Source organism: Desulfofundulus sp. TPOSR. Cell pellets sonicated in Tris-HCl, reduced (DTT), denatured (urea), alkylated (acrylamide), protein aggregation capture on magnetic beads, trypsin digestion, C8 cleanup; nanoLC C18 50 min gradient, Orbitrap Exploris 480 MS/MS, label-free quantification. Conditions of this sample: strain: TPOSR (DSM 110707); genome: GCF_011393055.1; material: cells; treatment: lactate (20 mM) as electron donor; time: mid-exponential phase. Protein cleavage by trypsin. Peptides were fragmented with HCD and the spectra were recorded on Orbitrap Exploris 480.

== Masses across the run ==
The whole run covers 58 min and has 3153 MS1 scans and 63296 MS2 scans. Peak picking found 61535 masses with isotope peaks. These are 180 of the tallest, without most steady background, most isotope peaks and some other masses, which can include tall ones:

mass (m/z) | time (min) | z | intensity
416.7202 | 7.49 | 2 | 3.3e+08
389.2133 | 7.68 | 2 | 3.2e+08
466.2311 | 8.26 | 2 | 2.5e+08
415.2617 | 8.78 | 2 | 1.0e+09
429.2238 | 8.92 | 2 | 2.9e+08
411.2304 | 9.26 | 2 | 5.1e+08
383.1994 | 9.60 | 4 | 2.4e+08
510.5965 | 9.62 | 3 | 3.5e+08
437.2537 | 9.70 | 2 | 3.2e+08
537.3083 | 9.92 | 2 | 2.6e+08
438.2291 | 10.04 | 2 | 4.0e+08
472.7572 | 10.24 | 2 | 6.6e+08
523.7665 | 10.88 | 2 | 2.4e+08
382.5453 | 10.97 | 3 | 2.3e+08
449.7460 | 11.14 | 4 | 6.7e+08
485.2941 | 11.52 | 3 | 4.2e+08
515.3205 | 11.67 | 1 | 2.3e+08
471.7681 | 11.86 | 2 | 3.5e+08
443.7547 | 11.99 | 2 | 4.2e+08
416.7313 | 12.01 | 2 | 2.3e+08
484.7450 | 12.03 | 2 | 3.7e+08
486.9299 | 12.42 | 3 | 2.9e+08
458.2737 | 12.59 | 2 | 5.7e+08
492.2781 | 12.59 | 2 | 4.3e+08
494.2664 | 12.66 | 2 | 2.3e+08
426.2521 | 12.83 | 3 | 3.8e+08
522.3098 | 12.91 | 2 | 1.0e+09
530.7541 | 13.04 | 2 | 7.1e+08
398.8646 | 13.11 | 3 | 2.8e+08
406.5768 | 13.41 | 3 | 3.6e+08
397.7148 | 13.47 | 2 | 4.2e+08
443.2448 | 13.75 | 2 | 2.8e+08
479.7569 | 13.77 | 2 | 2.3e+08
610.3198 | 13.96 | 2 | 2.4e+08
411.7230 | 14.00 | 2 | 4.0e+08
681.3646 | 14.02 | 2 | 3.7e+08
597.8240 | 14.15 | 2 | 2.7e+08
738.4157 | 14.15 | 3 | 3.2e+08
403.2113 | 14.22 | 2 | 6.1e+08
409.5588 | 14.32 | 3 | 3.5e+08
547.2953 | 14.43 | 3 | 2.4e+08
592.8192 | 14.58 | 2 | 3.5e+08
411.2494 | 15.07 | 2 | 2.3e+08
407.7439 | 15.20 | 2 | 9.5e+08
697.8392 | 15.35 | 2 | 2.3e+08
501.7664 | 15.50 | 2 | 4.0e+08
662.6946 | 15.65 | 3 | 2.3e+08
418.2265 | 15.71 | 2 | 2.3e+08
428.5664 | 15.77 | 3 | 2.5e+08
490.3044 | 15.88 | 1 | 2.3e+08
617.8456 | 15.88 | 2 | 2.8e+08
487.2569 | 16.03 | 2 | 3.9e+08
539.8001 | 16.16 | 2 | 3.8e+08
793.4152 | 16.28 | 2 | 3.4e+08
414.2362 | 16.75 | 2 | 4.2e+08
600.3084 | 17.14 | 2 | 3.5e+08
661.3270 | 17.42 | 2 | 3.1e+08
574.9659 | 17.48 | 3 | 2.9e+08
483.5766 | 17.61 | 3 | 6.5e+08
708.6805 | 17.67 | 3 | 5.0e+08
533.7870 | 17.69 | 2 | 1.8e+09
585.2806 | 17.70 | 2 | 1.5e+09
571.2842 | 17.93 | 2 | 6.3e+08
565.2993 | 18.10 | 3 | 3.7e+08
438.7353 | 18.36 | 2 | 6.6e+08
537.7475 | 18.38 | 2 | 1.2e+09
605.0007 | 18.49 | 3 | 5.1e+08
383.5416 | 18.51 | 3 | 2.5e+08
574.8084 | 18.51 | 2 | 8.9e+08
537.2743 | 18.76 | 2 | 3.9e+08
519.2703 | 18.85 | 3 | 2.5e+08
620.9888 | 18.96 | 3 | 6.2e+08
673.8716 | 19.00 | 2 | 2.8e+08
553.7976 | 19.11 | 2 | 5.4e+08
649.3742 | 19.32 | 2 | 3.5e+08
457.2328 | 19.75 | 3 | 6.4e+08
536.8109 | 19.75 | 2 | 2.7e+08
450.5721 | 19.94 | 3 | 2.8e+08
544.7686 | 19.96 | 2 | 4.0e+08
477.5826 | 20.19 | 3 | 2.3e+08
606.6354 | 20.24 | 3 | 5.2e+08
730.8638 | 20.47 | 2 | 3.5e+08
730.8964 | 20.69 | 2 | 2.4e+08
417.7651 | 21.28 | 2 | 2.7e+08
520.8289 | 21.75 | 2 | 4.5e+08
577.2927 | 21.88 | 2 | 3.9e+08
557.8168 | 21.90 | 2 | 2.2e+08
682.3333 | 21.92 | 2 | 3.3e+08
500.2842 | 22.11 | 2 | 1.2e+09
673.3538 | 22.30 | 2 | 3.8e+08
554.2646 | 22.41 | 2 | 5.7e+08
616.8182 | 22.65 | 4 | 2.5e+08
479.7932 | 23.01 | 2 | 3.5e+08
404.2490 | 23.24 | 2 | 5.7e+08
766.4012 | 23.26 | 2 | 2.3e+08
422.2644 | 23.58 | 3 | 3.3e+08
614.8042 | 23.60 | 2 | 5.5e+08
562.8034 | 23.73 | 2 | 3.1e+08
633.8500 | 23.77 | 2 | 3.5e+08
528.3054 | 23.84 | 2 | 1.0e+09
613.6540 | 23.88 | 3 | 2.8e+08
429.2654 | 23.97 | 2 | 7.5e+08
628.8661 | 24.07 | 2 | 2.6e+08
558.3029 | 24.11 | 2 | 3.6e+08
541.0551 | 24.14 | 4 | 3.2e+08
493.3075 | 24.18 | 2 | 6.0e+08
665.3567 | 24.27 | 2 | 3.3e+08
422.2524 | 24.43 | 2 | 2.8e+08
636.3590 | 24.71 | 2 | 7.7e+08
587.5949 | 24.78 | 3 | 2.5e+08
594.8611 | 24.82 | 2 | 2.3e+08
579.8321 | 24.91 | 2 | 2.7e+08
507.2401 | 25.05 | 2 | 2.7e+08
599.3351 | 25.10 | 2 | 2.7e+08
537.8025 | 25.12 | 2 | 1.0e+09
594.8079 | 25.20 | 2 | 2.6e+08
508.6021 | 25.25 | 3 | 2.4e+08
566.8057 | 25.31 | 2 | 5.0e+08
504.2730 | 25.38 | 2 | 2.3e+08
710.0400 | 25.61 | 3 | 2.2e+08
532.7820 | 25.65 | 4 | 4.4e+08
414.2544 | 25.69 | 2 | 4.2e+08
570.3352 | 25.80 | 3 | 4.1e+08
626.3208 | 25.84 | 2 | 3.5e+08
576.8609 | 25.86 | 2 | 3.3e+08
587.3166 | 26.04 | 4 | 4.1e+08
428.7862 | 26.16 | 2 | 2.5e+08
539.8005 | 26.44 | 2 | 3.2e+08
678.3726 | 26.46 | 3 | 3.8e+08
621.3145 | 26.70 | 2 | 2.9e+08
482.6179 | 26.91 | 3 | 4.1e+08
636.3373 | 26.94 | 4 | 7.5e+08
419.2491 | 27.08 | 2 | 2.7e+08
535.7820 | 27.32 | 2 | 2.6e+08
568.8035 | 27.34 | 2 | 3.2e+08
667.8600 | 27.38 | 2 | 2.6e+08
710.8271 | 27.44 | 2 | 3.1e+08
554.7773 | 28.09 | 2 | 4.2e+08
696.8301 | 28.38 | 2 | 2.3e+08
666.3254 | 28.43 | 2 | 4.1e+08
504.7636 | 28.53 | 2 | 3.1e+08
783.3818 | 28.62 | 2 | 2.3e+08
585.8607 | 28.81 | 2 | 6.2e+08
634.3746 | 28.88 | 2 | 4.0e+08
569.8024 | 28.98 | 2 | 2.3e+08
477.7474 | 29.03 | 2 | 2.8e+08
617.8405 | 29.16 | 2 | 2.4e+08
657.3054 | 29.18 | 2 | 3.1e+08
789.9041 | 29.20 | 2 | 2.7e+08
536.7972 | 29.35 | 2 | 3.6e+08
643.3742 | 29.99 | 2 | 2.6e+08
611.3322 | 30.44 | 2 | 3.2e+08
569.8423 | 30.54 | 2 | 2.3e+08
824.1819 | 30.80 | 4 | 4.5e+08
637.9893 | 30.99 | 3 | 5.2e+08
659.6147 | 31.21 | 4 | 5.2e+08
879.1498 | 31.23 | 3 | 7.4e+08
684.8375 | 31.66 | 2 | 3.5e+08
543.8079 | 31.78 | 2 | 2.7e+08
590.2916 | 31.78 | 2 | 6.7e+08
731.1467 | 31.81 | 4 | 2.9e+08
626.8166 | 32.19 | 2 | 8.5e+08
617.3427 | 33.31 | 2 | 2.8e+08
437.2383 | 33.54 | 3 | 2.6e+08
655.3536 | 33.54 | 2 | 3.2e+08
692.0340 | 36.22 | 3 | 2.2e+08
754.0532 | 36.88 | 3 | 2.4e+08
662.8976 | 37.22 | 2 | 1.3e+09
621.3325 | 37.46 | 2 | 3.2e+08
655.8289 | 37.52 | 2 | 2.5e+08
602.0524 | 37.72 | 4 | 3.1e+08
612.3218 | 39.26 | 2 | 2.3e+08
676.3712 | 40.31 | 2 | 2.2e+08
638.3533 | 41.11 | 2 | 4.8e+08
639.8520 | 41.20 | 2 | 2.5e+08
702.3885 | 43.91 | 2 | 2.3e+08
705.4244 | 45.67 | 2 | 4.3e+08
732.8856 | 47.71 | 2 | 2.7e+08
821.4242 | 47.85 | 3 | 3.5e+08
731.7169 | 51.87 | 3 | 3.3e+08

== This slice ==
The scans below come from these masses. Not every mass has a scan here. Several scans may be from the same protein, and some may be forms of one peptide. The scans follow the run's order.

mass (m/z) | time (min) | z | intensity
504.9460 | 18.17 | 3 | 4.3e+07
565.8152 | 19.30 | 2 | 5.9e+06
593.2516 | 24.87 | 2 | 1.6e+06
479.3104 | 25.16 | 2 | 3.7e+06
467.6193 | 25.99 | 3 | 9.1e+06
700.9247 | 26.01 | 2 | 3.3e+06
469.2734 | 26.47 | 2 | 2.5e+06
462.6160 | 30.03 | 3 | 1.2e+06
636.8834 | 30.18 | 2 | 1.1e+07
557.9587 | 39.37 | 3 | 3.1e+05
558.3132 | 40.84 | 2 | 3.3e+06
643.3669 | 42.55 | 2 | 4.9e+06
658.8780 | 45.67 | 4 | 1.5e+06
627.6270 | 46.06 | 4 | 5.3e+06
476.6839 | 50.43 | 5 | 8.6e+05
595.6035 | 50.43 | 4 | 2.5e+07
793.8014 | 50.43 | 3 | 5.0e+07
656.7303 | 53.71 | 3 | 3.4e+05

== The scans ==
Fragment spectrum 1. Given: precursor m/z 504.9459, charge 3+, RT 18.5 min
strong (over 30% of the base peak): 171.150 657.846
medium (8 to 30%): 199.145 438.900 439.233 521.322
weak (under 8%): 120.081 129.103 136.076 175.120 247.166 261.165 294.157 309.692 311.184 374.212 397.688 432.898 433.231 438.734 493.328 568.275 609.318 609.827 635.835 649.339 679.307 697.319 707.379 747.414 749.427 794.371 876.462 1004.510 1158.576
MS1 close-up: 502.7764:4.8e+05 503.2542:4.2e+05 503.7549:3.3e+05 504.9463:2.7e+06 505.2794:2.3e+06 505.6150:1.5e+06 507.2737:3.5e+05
Assigned peaks:
mz,ion
175.120,y1 +R
439.233,y3 +YT
568.275,y4 +E
697.319,y5 +E
794.371,y6 +P
397.688,y6²⁺
1004.510,y8 +PI
609.318,y10²⁺ +GR
657.846,y11²⁺ +P
438.900,y11³⁺
707.379,y12²⁺ +V
199.145,b2 +VV
679.307,y5-H2O
649.339,y11-NH3²⁺
171.150,a2
311.184,int(PGR)
521.322,int(PGRPI)
136.076,imm Y
Hits:
1. VVPGRPIPEEYTR | very strong
Source protein: Formate--tetrahydrofolate ligase (fhs, A0A1M6DXT7, Desulfofundulus thermosubterraneus)

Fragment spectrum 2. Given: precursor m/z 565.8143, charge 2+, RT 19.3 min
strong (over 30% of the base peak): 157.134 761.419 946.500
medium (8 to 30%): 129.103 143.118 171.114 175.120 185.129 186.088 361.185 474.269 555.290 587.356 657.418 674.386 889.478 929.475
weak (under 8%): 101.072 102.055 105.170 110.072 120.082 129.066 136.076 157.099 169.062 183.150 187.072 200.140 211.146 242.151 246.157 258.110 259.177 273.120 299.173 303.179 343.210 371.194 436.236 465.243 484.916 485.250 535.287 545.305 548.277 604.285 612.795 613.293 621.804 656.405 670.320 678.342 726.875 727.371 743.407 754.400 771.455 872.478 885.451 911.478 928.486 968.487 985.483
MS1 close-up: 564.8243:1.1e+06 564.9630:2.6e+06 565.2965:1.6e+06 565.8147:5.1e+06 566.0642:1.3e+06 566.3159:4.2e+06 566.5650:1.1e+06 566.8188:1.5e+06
Assigned peaks:
mz,ion
175.120,y1 +R
361.185,y3 +AD
474.269,y4 +I
587.356,y5 +I
674.386,y6 +S
761.419,y7 +S
889.478,y8 +Q
946.500,y9 +G
185.129,b2 +AI
242.151,b3 +G
273.120,y2-NH3
743.407,y7-H2O
436.236,y8-H2O²⁺
928.486,y9-H2O
929.475,y9-NH3
465.243,y9-NH3²⁺
157.134,a2
143.118,int(IG-CO)
171.114,int(IG)
186.088,int(GQ)
187.072,int(AD)
299.173,int(IGQ)
101.072,imm Q
Hits:
1. AIGQSSIIADR | very strong
Source protein: Formate--tetrahydrofolate ligase (fhs, A0A1M6DXT7, Desulfofundulus thermosubterraneus)

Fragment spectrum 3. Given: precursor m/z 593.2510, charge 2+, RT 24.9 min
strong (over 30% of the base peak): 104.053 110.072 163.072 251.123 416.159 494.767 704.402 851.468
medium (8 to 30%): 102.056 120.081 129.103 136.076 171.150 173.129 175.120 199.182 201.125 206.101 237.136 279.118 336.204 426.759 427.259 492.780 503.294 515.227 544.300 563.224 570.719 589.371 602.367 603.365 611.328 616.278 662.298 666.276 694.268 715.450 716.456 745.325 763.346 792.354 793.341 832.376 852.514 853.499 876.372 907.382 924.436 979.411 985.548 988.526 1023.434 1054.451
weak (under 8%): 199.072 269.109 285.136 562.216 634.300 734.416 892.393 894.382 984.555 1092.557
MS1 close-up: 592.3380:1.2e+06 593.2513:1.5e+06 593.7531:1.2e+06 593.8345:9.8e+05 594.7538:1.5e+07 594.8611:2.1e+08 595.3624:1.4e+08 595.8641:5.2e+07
Assigned peaks:
mz,ion
163.072,y2 +SG
792.354,y7
907.382,y8 +D
1054.451,y9 +F
279.118,b2 +MF
694.268,b5 +DYH
793.341,b6 +V
894.382,b7 +T
1023.434,b8 +E
876.372,b7-H2O
251.123,a2
666.276,a5
416.159,int(DYH)
515.227,int(DYHV)
563.224,int(FDYH)
102.056,imm E
104.053,imm M
110.072,imm H
120.081,imm F
136.076,imm Y
Hits:
1. MFDYHVTESG | very strong
Source protein: Formate--tetrahydrofolate ligase (fhs, A0A1M6DXT7, Desulfofundulus thermosubterraneus)

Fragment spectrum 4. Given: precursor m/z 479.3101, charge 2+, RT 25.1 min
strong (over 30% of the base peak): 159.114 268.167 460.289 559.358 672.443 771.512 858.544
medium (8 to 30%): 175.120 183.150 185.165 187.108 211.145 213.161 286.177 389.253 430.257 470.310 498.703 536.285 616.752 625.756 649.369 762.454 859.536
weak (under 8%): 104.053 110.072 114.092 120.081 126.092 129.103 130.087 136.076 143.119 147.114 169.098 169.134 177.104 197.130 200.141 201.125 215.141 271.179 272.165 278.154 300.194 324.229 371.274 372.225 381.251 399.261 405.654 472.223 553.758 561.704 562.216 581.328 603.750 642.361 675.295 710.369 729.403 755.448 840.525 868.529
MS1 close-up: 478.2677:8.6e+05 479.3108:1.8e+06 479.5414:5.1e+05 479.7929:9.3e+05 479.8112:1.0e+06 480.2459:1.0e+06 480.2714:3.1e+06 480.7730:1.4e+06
Assigned peaks:
mz,ion
175.120,y1 +R
389.253,y3 +TI
460.289,y4 +A
559.358,y5 +V
672.443,y6 +I
771.512,y7 +V
858.544,y8 +S
187.108,b2 +VS
286.177,b3 +V
399.261,b4 +I
271.179,y2-NH3
372.225,y3-NH3
169.098,b2-H2O
268.167,b3-H2O
381.251,b4-H2O
159.114,a2
185.165,int(VI-CO)
197.130,int(TI-H2O)
213.161,int(VI)
215.141,int(TI)
300.194,int(SVI)
Hits:
1. VSVIVATIR | very strong
Source protein: Formate--tetrahydrofolate ligase (fhs, A0A1M6DXT7, Desulfofundulus thermosubterraneus)

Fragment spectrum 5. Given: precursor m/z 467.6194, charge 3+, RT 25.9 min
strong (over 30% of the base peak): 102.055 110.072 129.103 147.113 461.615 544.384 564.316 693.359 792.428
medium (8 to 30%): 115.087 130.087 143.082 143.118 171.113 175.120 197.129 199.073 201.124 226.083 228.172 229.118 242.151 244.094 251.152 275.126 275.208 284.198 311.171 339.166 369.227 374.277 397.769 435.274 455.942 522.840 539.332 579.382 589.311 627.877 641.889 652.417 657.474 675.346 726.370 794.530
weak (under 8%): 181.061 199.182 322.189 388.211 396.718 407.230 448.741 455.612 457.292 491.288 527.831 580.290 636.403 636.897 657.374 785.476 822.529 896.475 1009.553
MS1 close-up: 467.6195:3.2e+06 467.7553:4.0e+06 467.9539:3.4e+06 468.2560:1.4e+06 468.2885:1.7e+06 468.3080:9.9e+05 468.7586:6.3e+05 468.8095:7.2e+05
Assigned peaks:
mz,ion
147.113,y1 +K
275.208,y2 +K
374.277,y3 +V
544.384,y5 +GI
657.474,y6 +I
794.530,y7 +H
397.769,y7²⁺
522.840,y9²⁺ +IH
579.382,y10²⁺ +L
636.403,y11²⁺ +N
244.094,b2 +EN
627.877,b11²⁺
129.103,y1-H2O
130.087,y1-NH3
226.083,b2-H2O
339.166,b3-H2O
589.311,b5-H2O
726.370,b6-H2O
896.475,b8-H2O
448.741,b8-H2O²⁺
1009.553,b9-H2O
102.055,a1
461.615,precursor-H2O³⁺
284.198,int(IGI)
388.211,int(IHH)
110.072,imm H
Hits:
1. ENLIHHIGIVKK | very strong
Source protein: Formate--tetrahydrofolate ligase (fhs, A0A1M6DXT7, Desulfofundulus thermosubterraneus)

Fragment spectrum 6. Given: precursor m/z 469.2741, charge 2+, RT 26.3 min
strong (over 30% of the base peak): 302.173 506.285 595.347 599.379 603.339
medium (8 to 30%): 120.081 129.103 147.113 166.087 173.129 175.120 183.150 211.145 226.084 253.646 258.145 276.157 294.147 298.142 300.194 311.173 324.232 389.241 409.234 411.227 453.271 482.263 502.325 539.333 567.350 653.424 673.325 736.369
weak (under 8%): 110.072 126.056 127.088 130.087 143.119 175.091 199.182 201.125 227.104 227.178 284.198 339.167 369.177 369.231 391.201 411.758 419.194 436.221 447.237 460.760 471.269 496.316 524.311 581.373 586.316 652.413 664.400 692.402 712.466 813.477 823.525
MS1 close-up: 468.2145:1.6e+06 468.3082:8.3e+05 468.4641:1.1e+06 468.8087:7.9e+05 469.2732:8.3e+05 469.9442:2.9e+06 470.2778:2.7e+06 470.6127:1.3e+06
Assigned peaks:
mz,ion
147.113,y1 +K
276.157,y2 +E
389.241,y3 +L
502.325,y4 +L
599.379,y5 +P
300.194,y5²⁺
712.466,y6 +L
226.084,b2 +[Glu->pyro-Glu]-EN
339.167,b3 +L
436.221,b4 +P
129.103,y1-H2O
130.087,y1-NH3
258.145,y2-H2O
581.373,y5-H2O
419.194,b4-NH3
311.173,a3
460.760,precursor-NH3²⁺
324.232,int(LPL)
453.271,int(PLLE)
Hits:
1. [Glu->pyro-Glu]-ENLPLLEK | moderate
Source protein: Formate--tetrahydrofolate ligase (fhs, A0A1M6DXT7, Desulfofundulus thermosubterraneus), if the peptide is right

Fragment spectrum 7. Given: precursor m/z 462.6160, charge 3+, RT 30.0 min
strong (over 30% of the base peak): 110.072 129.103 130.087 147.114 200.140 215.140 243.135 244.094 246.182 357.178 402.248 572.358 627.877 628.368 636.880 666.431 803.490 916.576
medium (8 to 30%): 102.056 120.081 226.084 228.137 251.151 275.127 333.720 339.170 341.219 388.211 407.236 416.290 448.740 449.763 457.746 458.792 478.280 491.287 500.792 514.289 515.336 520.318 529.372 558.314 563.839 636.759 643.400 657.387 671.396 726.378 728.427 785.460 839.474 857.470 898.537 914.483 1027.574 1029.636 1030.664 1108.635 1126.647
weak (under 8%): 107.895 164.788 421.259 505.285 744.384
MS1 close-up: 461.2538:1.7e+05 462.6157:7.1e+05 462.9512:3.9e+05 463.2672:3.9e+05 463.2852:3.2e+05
Assigned peaks:
mz,ion
147.114,y1 +K
246.182,y2 +V
416.290,y4 +GI
529.372,y5 +I
666.431,y6 +H
333.720,y6²⁺
803.490,y7 +H
402.248,y7²⁺
916.576,y8 +I
458.792,y8²⁺
515.336,y9²⁺ +L
572.358,y10²⁺ +N
636.880,y11²⁺ +E
243.135,b2 +IE
357.178,b3 +N
857.470,b7
1027.574,b9 +IG
514.289,b9²⁺
129.103,y1-H2O
130.087,y1-NH3
563.839,y10-NH3²⁺
627.877,y11-H2O²⁺
628.368,y11-NH3²⁺
339.170,b3-H2O
505.285,b9-H2O²⁺
215.140,a2
200.140,int(NL-CO)
226.084,int(EN-H2O)
228.137,int(NL)
244.094,int(EN)
251.151,int(IH)
275.127,int(HH)
341.219,int(NLI)
388.211,int(IHH)
421.259,int(HIGI)
478.280,int(NLIH)
102.056,imm E
110.072,imm H
Hits:
1. IENLIHHIGIVK | very strong
Source protein: Formate--tetrahydrofolate ligase (fhs, A0A1M6DXT7, Desulfofundulus thermosubterraneus)

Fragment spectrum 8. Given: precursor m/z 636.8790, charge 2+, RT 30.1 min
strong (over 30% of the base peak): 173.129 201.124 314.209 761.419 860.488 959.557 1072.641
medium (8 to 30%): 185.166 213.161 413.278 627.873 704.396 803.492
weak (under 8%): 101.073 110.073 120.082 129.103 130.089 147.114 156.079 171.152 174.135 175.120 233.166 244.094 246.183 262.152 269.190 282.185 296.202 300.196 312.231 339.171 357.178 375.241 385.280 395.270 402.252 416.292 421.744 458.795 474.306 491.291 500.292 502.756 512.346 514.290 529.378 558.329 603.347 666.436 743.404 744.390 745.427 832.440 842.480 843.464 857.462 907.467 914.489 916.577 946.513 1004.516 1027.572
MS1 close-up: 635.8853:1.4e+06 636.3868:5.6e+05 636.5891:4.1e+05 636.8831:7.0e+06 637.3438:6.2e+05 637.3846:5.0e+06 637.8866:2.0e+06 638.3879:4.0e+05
Against scan 7, this peptide measures about 113.08 Da lighter. Recurring here: that scan's y2, y4, y5, y6, y7, y7²⁺, y8 and y8²⁺. Shifted by that mass: scan 7's b3 to 244.094 (b2 here), b7 to 744.390 (b6 here), b9 to 914.489 (b8 here).
Assigned peaks:
mz,ion
147.114,y1 +K
246.183,y2 +V
416.292,y4 +GI
529.378,y5 +I
666.436,y6 +H
803.492,y7 +H
402.252,y7²⁺
916.577,y8 +I
458.795,y8²⁺
244.094,b2 +EN
357.178,b3 +L
744.390,b6 +IHH
857.462,b7 +I
914.489,b8 +G
1027.572,b9 +I
514.290,b9²⁺
129.103,y1-H2O
130.089,y1-NH3
512.346,y5-NH3
339.171,b3-H2O
627.873,precursor-H2O²⁺
110.073,imm H
Hits:
1. ENLIHHIGIVK | strong
Source protein: Formate--tetrahydrofolate ligase (fhs, A0A1M6DXT7, Desulfofundulus thermosubterraneus)

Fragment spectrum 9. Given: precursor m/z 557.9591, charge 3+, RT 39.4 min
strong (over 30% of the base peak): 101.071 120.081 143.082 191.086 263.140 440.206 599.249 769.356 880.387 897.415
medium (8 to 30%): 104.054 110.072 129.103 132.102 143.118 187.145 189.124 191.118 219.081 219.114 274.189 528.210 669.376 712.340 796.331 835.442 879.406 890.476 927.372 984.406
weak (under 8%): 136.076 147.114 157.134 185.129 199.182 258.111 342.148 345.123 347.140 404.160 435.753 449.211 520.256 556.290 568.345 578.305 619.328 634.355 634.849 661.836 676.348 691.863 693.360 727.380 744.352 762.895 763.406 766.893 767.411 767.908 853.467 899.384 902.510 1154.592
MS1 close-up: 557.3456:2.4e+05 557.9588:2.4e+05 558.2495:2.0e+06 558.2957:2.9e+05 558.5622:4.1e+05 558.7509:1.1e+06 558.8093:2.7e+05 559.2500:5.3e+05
Assigned peaks:
mz,ion
147.114,y1 +K
693.360,y5
1154.592,y9
634.355,y10²⁺ +I
691.863,y11²⁺ +D
727.380,y12²⁺ +A
762.895,y13²⁺ +A
219.114,b2 +FA
129.103,y1-H2O
676.348,y5-NH3
191.118,a2
120.081,imm F
Hits:
1. FAADIGFEKFWNVK | moderate
Source protein: Formate--tetrahydrofolate ligase (fhs, A0A1M6DXT7, Desulfofundulus thermosubterraneus), if the peptide is right

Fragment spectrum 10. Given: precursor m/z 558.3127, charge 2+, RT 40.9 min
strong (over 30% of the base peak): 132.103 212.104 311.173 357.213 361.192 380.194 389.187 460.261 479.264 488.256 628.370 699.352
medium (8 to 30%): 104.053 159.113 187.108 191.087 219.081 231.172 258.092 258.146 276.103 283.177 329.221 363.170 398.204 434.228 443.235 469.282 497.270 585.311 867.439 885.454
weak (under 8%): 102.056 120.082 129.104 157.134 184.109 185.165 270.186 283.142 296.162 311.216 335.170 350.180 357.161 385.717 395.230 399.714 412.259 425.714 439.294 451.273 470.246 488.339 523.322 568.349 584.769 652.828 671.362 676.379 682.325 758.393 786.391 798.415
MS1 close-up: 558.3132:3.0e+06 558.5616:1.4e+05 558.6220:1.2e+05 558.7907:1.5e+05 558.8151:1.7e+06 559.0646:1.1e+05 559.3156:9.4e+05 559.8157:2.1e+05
Assigned peaks:
mz,ion
132.103,y1 +I
231.172,y2 +V
628.370,y6
219.081,b2 +MS
276.103,b3 +G
389.187,b4 +L
488.256,b5 +V
585.311,b6 +P
699.352,b7 +N
798.415,b8 +V
885.454,b9 +S
258.092,b3-H2O
470.246,b5-H2O
682.325,b7-NH3
867.439,b9-H2O
191.087,a2
361.192,a4
460.261,a5
671.362,a7
258.146,int(SGL)
311.173,int(VPN)
357.213,int(SGLV)
398.204,int(PNVS)
497.270,int(PNVSV)
104.053,imm M
Hits:
1. MSGLVPNVSVI | very strong
Source protein: Formate--tetrahydrofolate ligase (fhs, A0A1M6DXT7, Desulfofundulus thermosubterraneus)

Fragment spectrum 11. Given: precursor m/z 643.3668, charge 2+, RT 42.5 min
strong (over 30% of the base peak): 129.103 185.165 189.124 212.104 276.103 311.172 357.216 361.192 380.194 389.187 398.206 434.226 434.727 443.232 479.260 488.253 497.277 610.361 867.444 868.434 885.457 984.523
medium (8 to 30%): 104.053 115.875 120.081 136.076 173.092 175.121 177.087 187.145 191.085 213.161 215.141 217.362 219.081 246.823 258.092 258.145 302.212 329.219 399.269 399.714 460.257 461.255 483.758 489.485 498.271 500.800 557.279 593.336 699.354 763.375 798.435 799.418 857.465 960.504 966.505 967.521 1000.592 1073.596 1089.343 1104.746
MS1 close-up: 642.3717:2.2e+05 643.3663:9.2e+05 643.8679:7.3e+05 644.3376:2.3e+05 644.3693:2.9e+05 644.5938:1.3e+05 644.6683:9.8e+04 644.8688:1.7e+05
Relative to scan 10, this peptide measures about 170.11 Da heavier. Recurring here: scan 10's b2, b3, b4, b5, b7 and b9. Moved by the same mass: scan 10's y1 to 302.212 (y3 here).
Assigned peaks:
mz,ion
189.124,y2 +VA
302.212,y3 +I
219.081,b2 +MS
276.103,b3 +G
389.187,b4 +L
488.253,b5 +V
699.354,b7 +PN
885.457,b9 +VS
984.523,b10 +V
258.092,b3-H2O
867.444,b9-H2O
868.434,b9-NH3
966.505,b10-H2O
191.085,a2
361.192,a4
857.465,a9
258.145,int(SGL)
311.172,int(VPN)
357.216,int(SGLV)
398.206,int(PNVS)
497.277,int(PNVSV)
610.361,int(PNVSVI)
104.053,imm M
Hits:
1. MSGLVPNVSVIVA | very strong
Source protein: Formate--tetrahydrofolate ligase (fhs, A0A1M6DXT7, Desulfofundulus thermosubterraneus)

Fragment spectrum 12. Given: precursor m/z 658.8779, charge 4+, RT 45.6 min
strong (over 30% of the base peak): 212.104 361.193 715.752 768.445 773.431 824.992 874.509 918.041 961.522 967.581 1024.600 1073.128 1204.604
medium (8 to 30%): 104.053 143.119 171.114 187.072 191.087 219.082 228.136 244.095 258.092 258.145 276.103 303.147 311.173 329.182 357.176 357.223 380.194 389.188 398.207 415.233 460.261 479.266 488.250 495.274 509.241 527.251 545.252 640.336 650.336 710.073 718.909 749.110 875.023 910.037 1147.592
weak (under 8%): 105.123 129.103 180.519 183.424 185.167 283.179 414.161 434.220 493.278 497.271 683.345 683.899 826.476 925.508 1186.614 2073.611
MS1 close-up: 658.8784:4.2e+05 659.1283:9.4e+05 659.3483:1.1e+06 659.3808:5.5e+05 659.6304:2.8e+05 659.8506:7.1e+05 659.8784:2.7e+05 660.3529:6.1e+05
Compared with scan 11, this peptide measures about 1346.76 Da heavier. The peaks in common include that scan's b2, b3, b4 and b5.
Assigned peaks:
mz,ion
415.233,y5
718.909,y14²⁺
768.445,y15²⁺ +V
824.992,y16²⁺ +I
918.041,y18²⁺ +SV
967.581,y19²⁺ +V
1024.600,y20²⁺ +N
1073.128,y21²⁺ +P
715.752,y21³⁺
219.082,b2 +MS
276.103,b3 +G
389.188,b4 +L
488.250,b5 +V
129.103,y1-H2O
283.179,y3-H2O
398.207,y5-NH3
258.092,b3-H2O
191.087,a2
361.193,a4
460.261,a5
143.119,int(GL-CO)
171.114,int(GL)
212.104,int(PN)
258.145,int(SGL)
311.173,int(VPN)
497.271,int(PNVSV)
104.053,imm M
Hits:
1. MSGLVPNVSVIVATIRALKMHGGGPK | strong
Source protein: Formate--tetrahydrofolate ligase (fhs, A0A1M6DXT7, Desulfofundulus thermosubterraneus)

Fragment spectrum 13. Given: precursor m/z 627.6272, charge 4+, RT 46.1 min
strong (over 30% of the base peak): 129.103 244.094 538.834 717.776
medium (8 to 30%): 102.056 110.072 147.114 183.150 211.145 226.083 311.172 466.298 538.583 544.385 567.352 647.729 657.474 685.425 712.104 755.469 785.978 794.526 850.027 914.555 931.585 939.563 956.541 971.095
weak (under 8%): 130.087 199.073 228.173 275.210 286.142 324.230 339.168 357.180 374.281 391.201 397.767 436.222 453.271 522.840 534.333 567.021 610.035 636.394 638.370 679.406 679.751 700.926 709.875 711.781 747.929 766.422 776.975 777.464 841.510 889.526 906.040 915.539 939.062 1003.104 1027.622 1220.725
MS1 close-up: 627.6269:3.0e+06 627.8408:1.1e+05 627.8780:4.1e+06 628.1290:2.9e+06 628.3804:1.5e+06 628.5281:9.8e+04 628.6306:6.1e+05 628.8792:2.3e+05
Compared with scan 5, this peptide measures about 1106.64 Da heavier. Recurring here: that scan's y1, y2, y3, y5, y6, y7, y7²⁺ and y9²⁺.
Assigned peaks:
mz,ion
147.114,y1 +K
275.210,y2 +K
374.281,y3 +V
544.385,y5 +GI
657.474,y6 +I
794.526,y7 +H
397.767,y7²⁺
931.585,y8 +H
466.298,y8²⁺
522.840,y9²⁺ +I
700.926,y12²⁺ +ENL
785.978,y14²⁺ +GI
850.027,y15²⁺ +K
567.021,y15³⁺
914.555,y16²⁺ +E
610.035,y16³⁺
971.095,y17²⁺ +L
647.729,y17³⁺
1027.622,y18²⁺ +L
685.425,y18³⁺
717.776,y19³⁺ +P
538.583,y19⁴⁺
755.469,y20³⁺ +L
244.094,b2 +EN
357.180,b3 +L
129.103,y1-H2O
130.087,y1-NH3
776.975,y14-H2O²⁺
777.464,y14-NH3²⁺
841.510,y15-NH3²⁺
906.040,y16-NH3²⁺
226.083,b2-H2O
339.168,b3-H2O
436.222,b4-H2O
102.056,a1
183.150,int(LP-CO)
211.145,int(LP)
228.173,int(VK)
324.230,int(LPL)
453.271,int(PLLE)
110.072,imm H
538.834,y19⁴⁺ M+1
567.352,y15³⁺ M+1
Hits:
1. ENLPLLEKGIENLIHHIGIVKK | very strong
Source protein: Formate--tetrahydrofolate ligase (fhs, A0A1M6DXT7, Desulfofundulus thermosubterraneus)

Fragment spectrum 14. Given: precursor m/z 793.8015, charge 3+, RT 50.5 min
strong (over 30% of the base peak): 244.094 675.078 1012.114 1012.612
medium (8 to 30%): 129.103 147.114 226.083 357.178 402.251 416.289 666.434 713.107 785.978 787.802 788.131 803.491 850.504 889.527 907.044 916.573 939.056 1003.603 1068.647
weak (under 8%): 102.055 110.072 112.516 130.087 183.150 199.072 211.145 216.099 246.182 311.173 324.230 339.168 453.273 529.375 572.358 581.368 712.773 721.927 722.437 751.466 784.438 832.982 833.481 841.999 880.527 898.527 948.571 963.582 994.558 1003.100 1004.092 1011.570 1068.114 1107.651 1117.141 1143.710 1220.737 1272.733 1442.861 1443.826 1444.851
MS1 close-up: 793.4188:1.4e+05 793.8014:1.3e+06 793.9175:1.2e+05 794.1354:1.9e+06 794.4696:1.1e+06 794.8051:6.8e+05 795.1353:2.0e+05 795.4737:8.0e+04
Against scan 13, this peptide measures about 128.10 Da lighter. The peaks in common include that scan's b2, b3 and y1. Moved by the same mass: that scan's y3 to 246.182 (y2 here), y5 to 416.289 (y4 here), y6 to 529.375 (y5 here), y7 to 666.434 (y6 here), y8 to 803.491 (y7 here).
Assigned peaks:
mz,ion
147.114,y1 +K
246.182,y2 +V
416.289,y4 +GI
529.375,y5 +I
666.434,y6 +H
803.491,y7 +H
402.251,y7²⁺
916.573,y8 +I
1143.710,y10 +NL
572.358,y10²⁺
1272.733,y11 +E
1442.861,y13 +GI
721.927,y13²⁺
785.978,y14²⁺ +K
850.504,y15²⁺ +E
907.044,y16²⁺ +L
963.582,y17²⁺ +L
1012.114,y18²⁺ +P
675.078,y18³⁺
1068.647,y19²⁺ +L
712.773,y19³⁺
244.094,b2 +EN
357.178,b3 +L
994.558,b9
1107.651,b10 +I
1117.141,b20²⁺
129.103,y1-H2O
130.087,y1-NH3
841.999,y15-NH3²⁺
898.527,y16-NH3²⁺
1003.100,y18-H2O²⁺
1003.603,y18-NH3²⁺
226.083,b2-H2O
339.168,b3-H2O
102.055,a1
216.099,a2
787.802,precursor-H2O³⁺
788.131,precursor-NH3³⁺
183.150,int(LP-CO)
211.145,int(LP)
324.230,int(LPL)
453.273,int(PLLE)
581.368,int(PLLEK)
110.072,imm H
713.107,y19³⁺ M+1
1012.612,y18²⁺ M+1
Hits:
1. ENLPLLEKGIENLIHHIGIVK | very strong
Source protein: Formate--tetrahydrofolate ligase (fhs, A0A1M6DXT7, Desulfofundulus thermosubterraneus)

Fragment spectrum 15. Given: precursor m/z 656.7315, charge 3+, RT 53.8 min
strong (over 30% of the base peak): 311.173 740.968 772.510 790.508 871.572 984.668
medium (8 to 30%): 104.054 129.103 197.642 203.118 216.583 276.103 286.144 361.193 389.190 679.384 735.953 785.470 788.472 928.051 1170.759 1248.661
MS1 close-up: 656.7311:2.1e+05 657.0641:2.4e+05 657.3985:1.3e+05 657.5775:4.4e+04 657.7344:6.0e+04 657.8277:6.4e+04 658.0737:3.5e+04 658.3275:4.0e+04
Compared with scan 12, the neutral mass is about 664.31 Da lighter. Recurring here: that scan's b3 and b4. Moved by the same mass, divided by the ion's charge: that scan's y21²⁺ to 740.968 (y14²⁺ here).
Assigned peaks:
mz,ion
772.510,y7
871.572,y8 +V
984.668,y9 +I
1170.759,y11 +SV
740.968,y14²⁺ +PNV
790.508,y15²⁺ +V
276.103,b3 +MSG
389.190,b4 +L
129.103,y1-H2O
361.193,a4
311.173,int(VPN)
104.054,imm M
Hits:
1. MSGLVPNVSVIVATIRALK | strong
Source protein: Formate--tetrahydrofolate ligase (fhs, A0A1M6DXT7, Desulfofundulus thermosubterraneus)

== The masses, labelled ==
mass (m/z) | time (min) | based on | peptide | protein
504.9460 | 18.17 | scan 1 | VVPGRPIPEEYTR | fhs
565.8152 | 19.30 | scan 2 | AIGQSSIIADR | fhs
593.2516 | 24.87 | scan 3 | MFDYHVTESG | fhs
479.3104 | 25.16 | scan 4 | VSVIVATIR | fhs
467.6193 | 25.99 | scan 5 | ENLIHHIGIVKK | fhs
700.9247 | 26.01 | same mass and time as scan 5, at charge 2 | ENLIHHIGIVKK | fhs
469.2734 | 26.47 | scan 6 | [Glu->pyro-Glu]-ENLPLLEK (uncertain) | fhs, if the peptide is right
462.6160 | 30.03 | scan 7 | IENLIHHIGIVK | fhs
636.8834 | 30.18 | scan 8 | ENLIHHIGIVK | fhs
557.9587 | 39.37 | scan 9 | FAADIGFEKFWNVK (uncertain) | fhs, if the peptide is right
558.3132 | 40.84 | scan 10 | MSGLVPNVSVI | fhs
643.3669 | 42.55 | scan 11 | MSGLVPNVSVIVA | fhs
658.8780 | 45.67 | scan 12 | MSGLVPNVSVIVATIRALKMHGGGPK | fhs
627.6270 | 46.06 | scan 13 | ENLPLLEKGIENLIHHIGIVKK | fhs
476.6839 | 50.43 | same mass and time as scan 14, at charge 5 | ENLPLLEKGIENLIHHIGIVK | fhs
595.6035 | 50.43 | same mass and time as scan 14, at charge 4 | ENLPLLEKGIENLIHHIGIVK | fhs
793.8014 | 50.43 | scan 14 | ENLPLLEKGIENLIHHIGIVK | fhs
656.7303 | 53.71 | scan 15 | MSGLVPNVSVIVATIRALK | fhs

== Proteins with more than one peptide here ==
- Scans 1, 2, 3, 4, 5, 7, 8, 10, 11, 12, 13, 14 and 15: 13 peptides of Formate--tetrahydrofolate ligase (fhs, A0A1M6DXT7, Desulfofundulus thermosubterraneus). These scans cover residues 297-307, 312-321 and 338-398 of its 586 residues. Scans 6 and 9 may belong here too.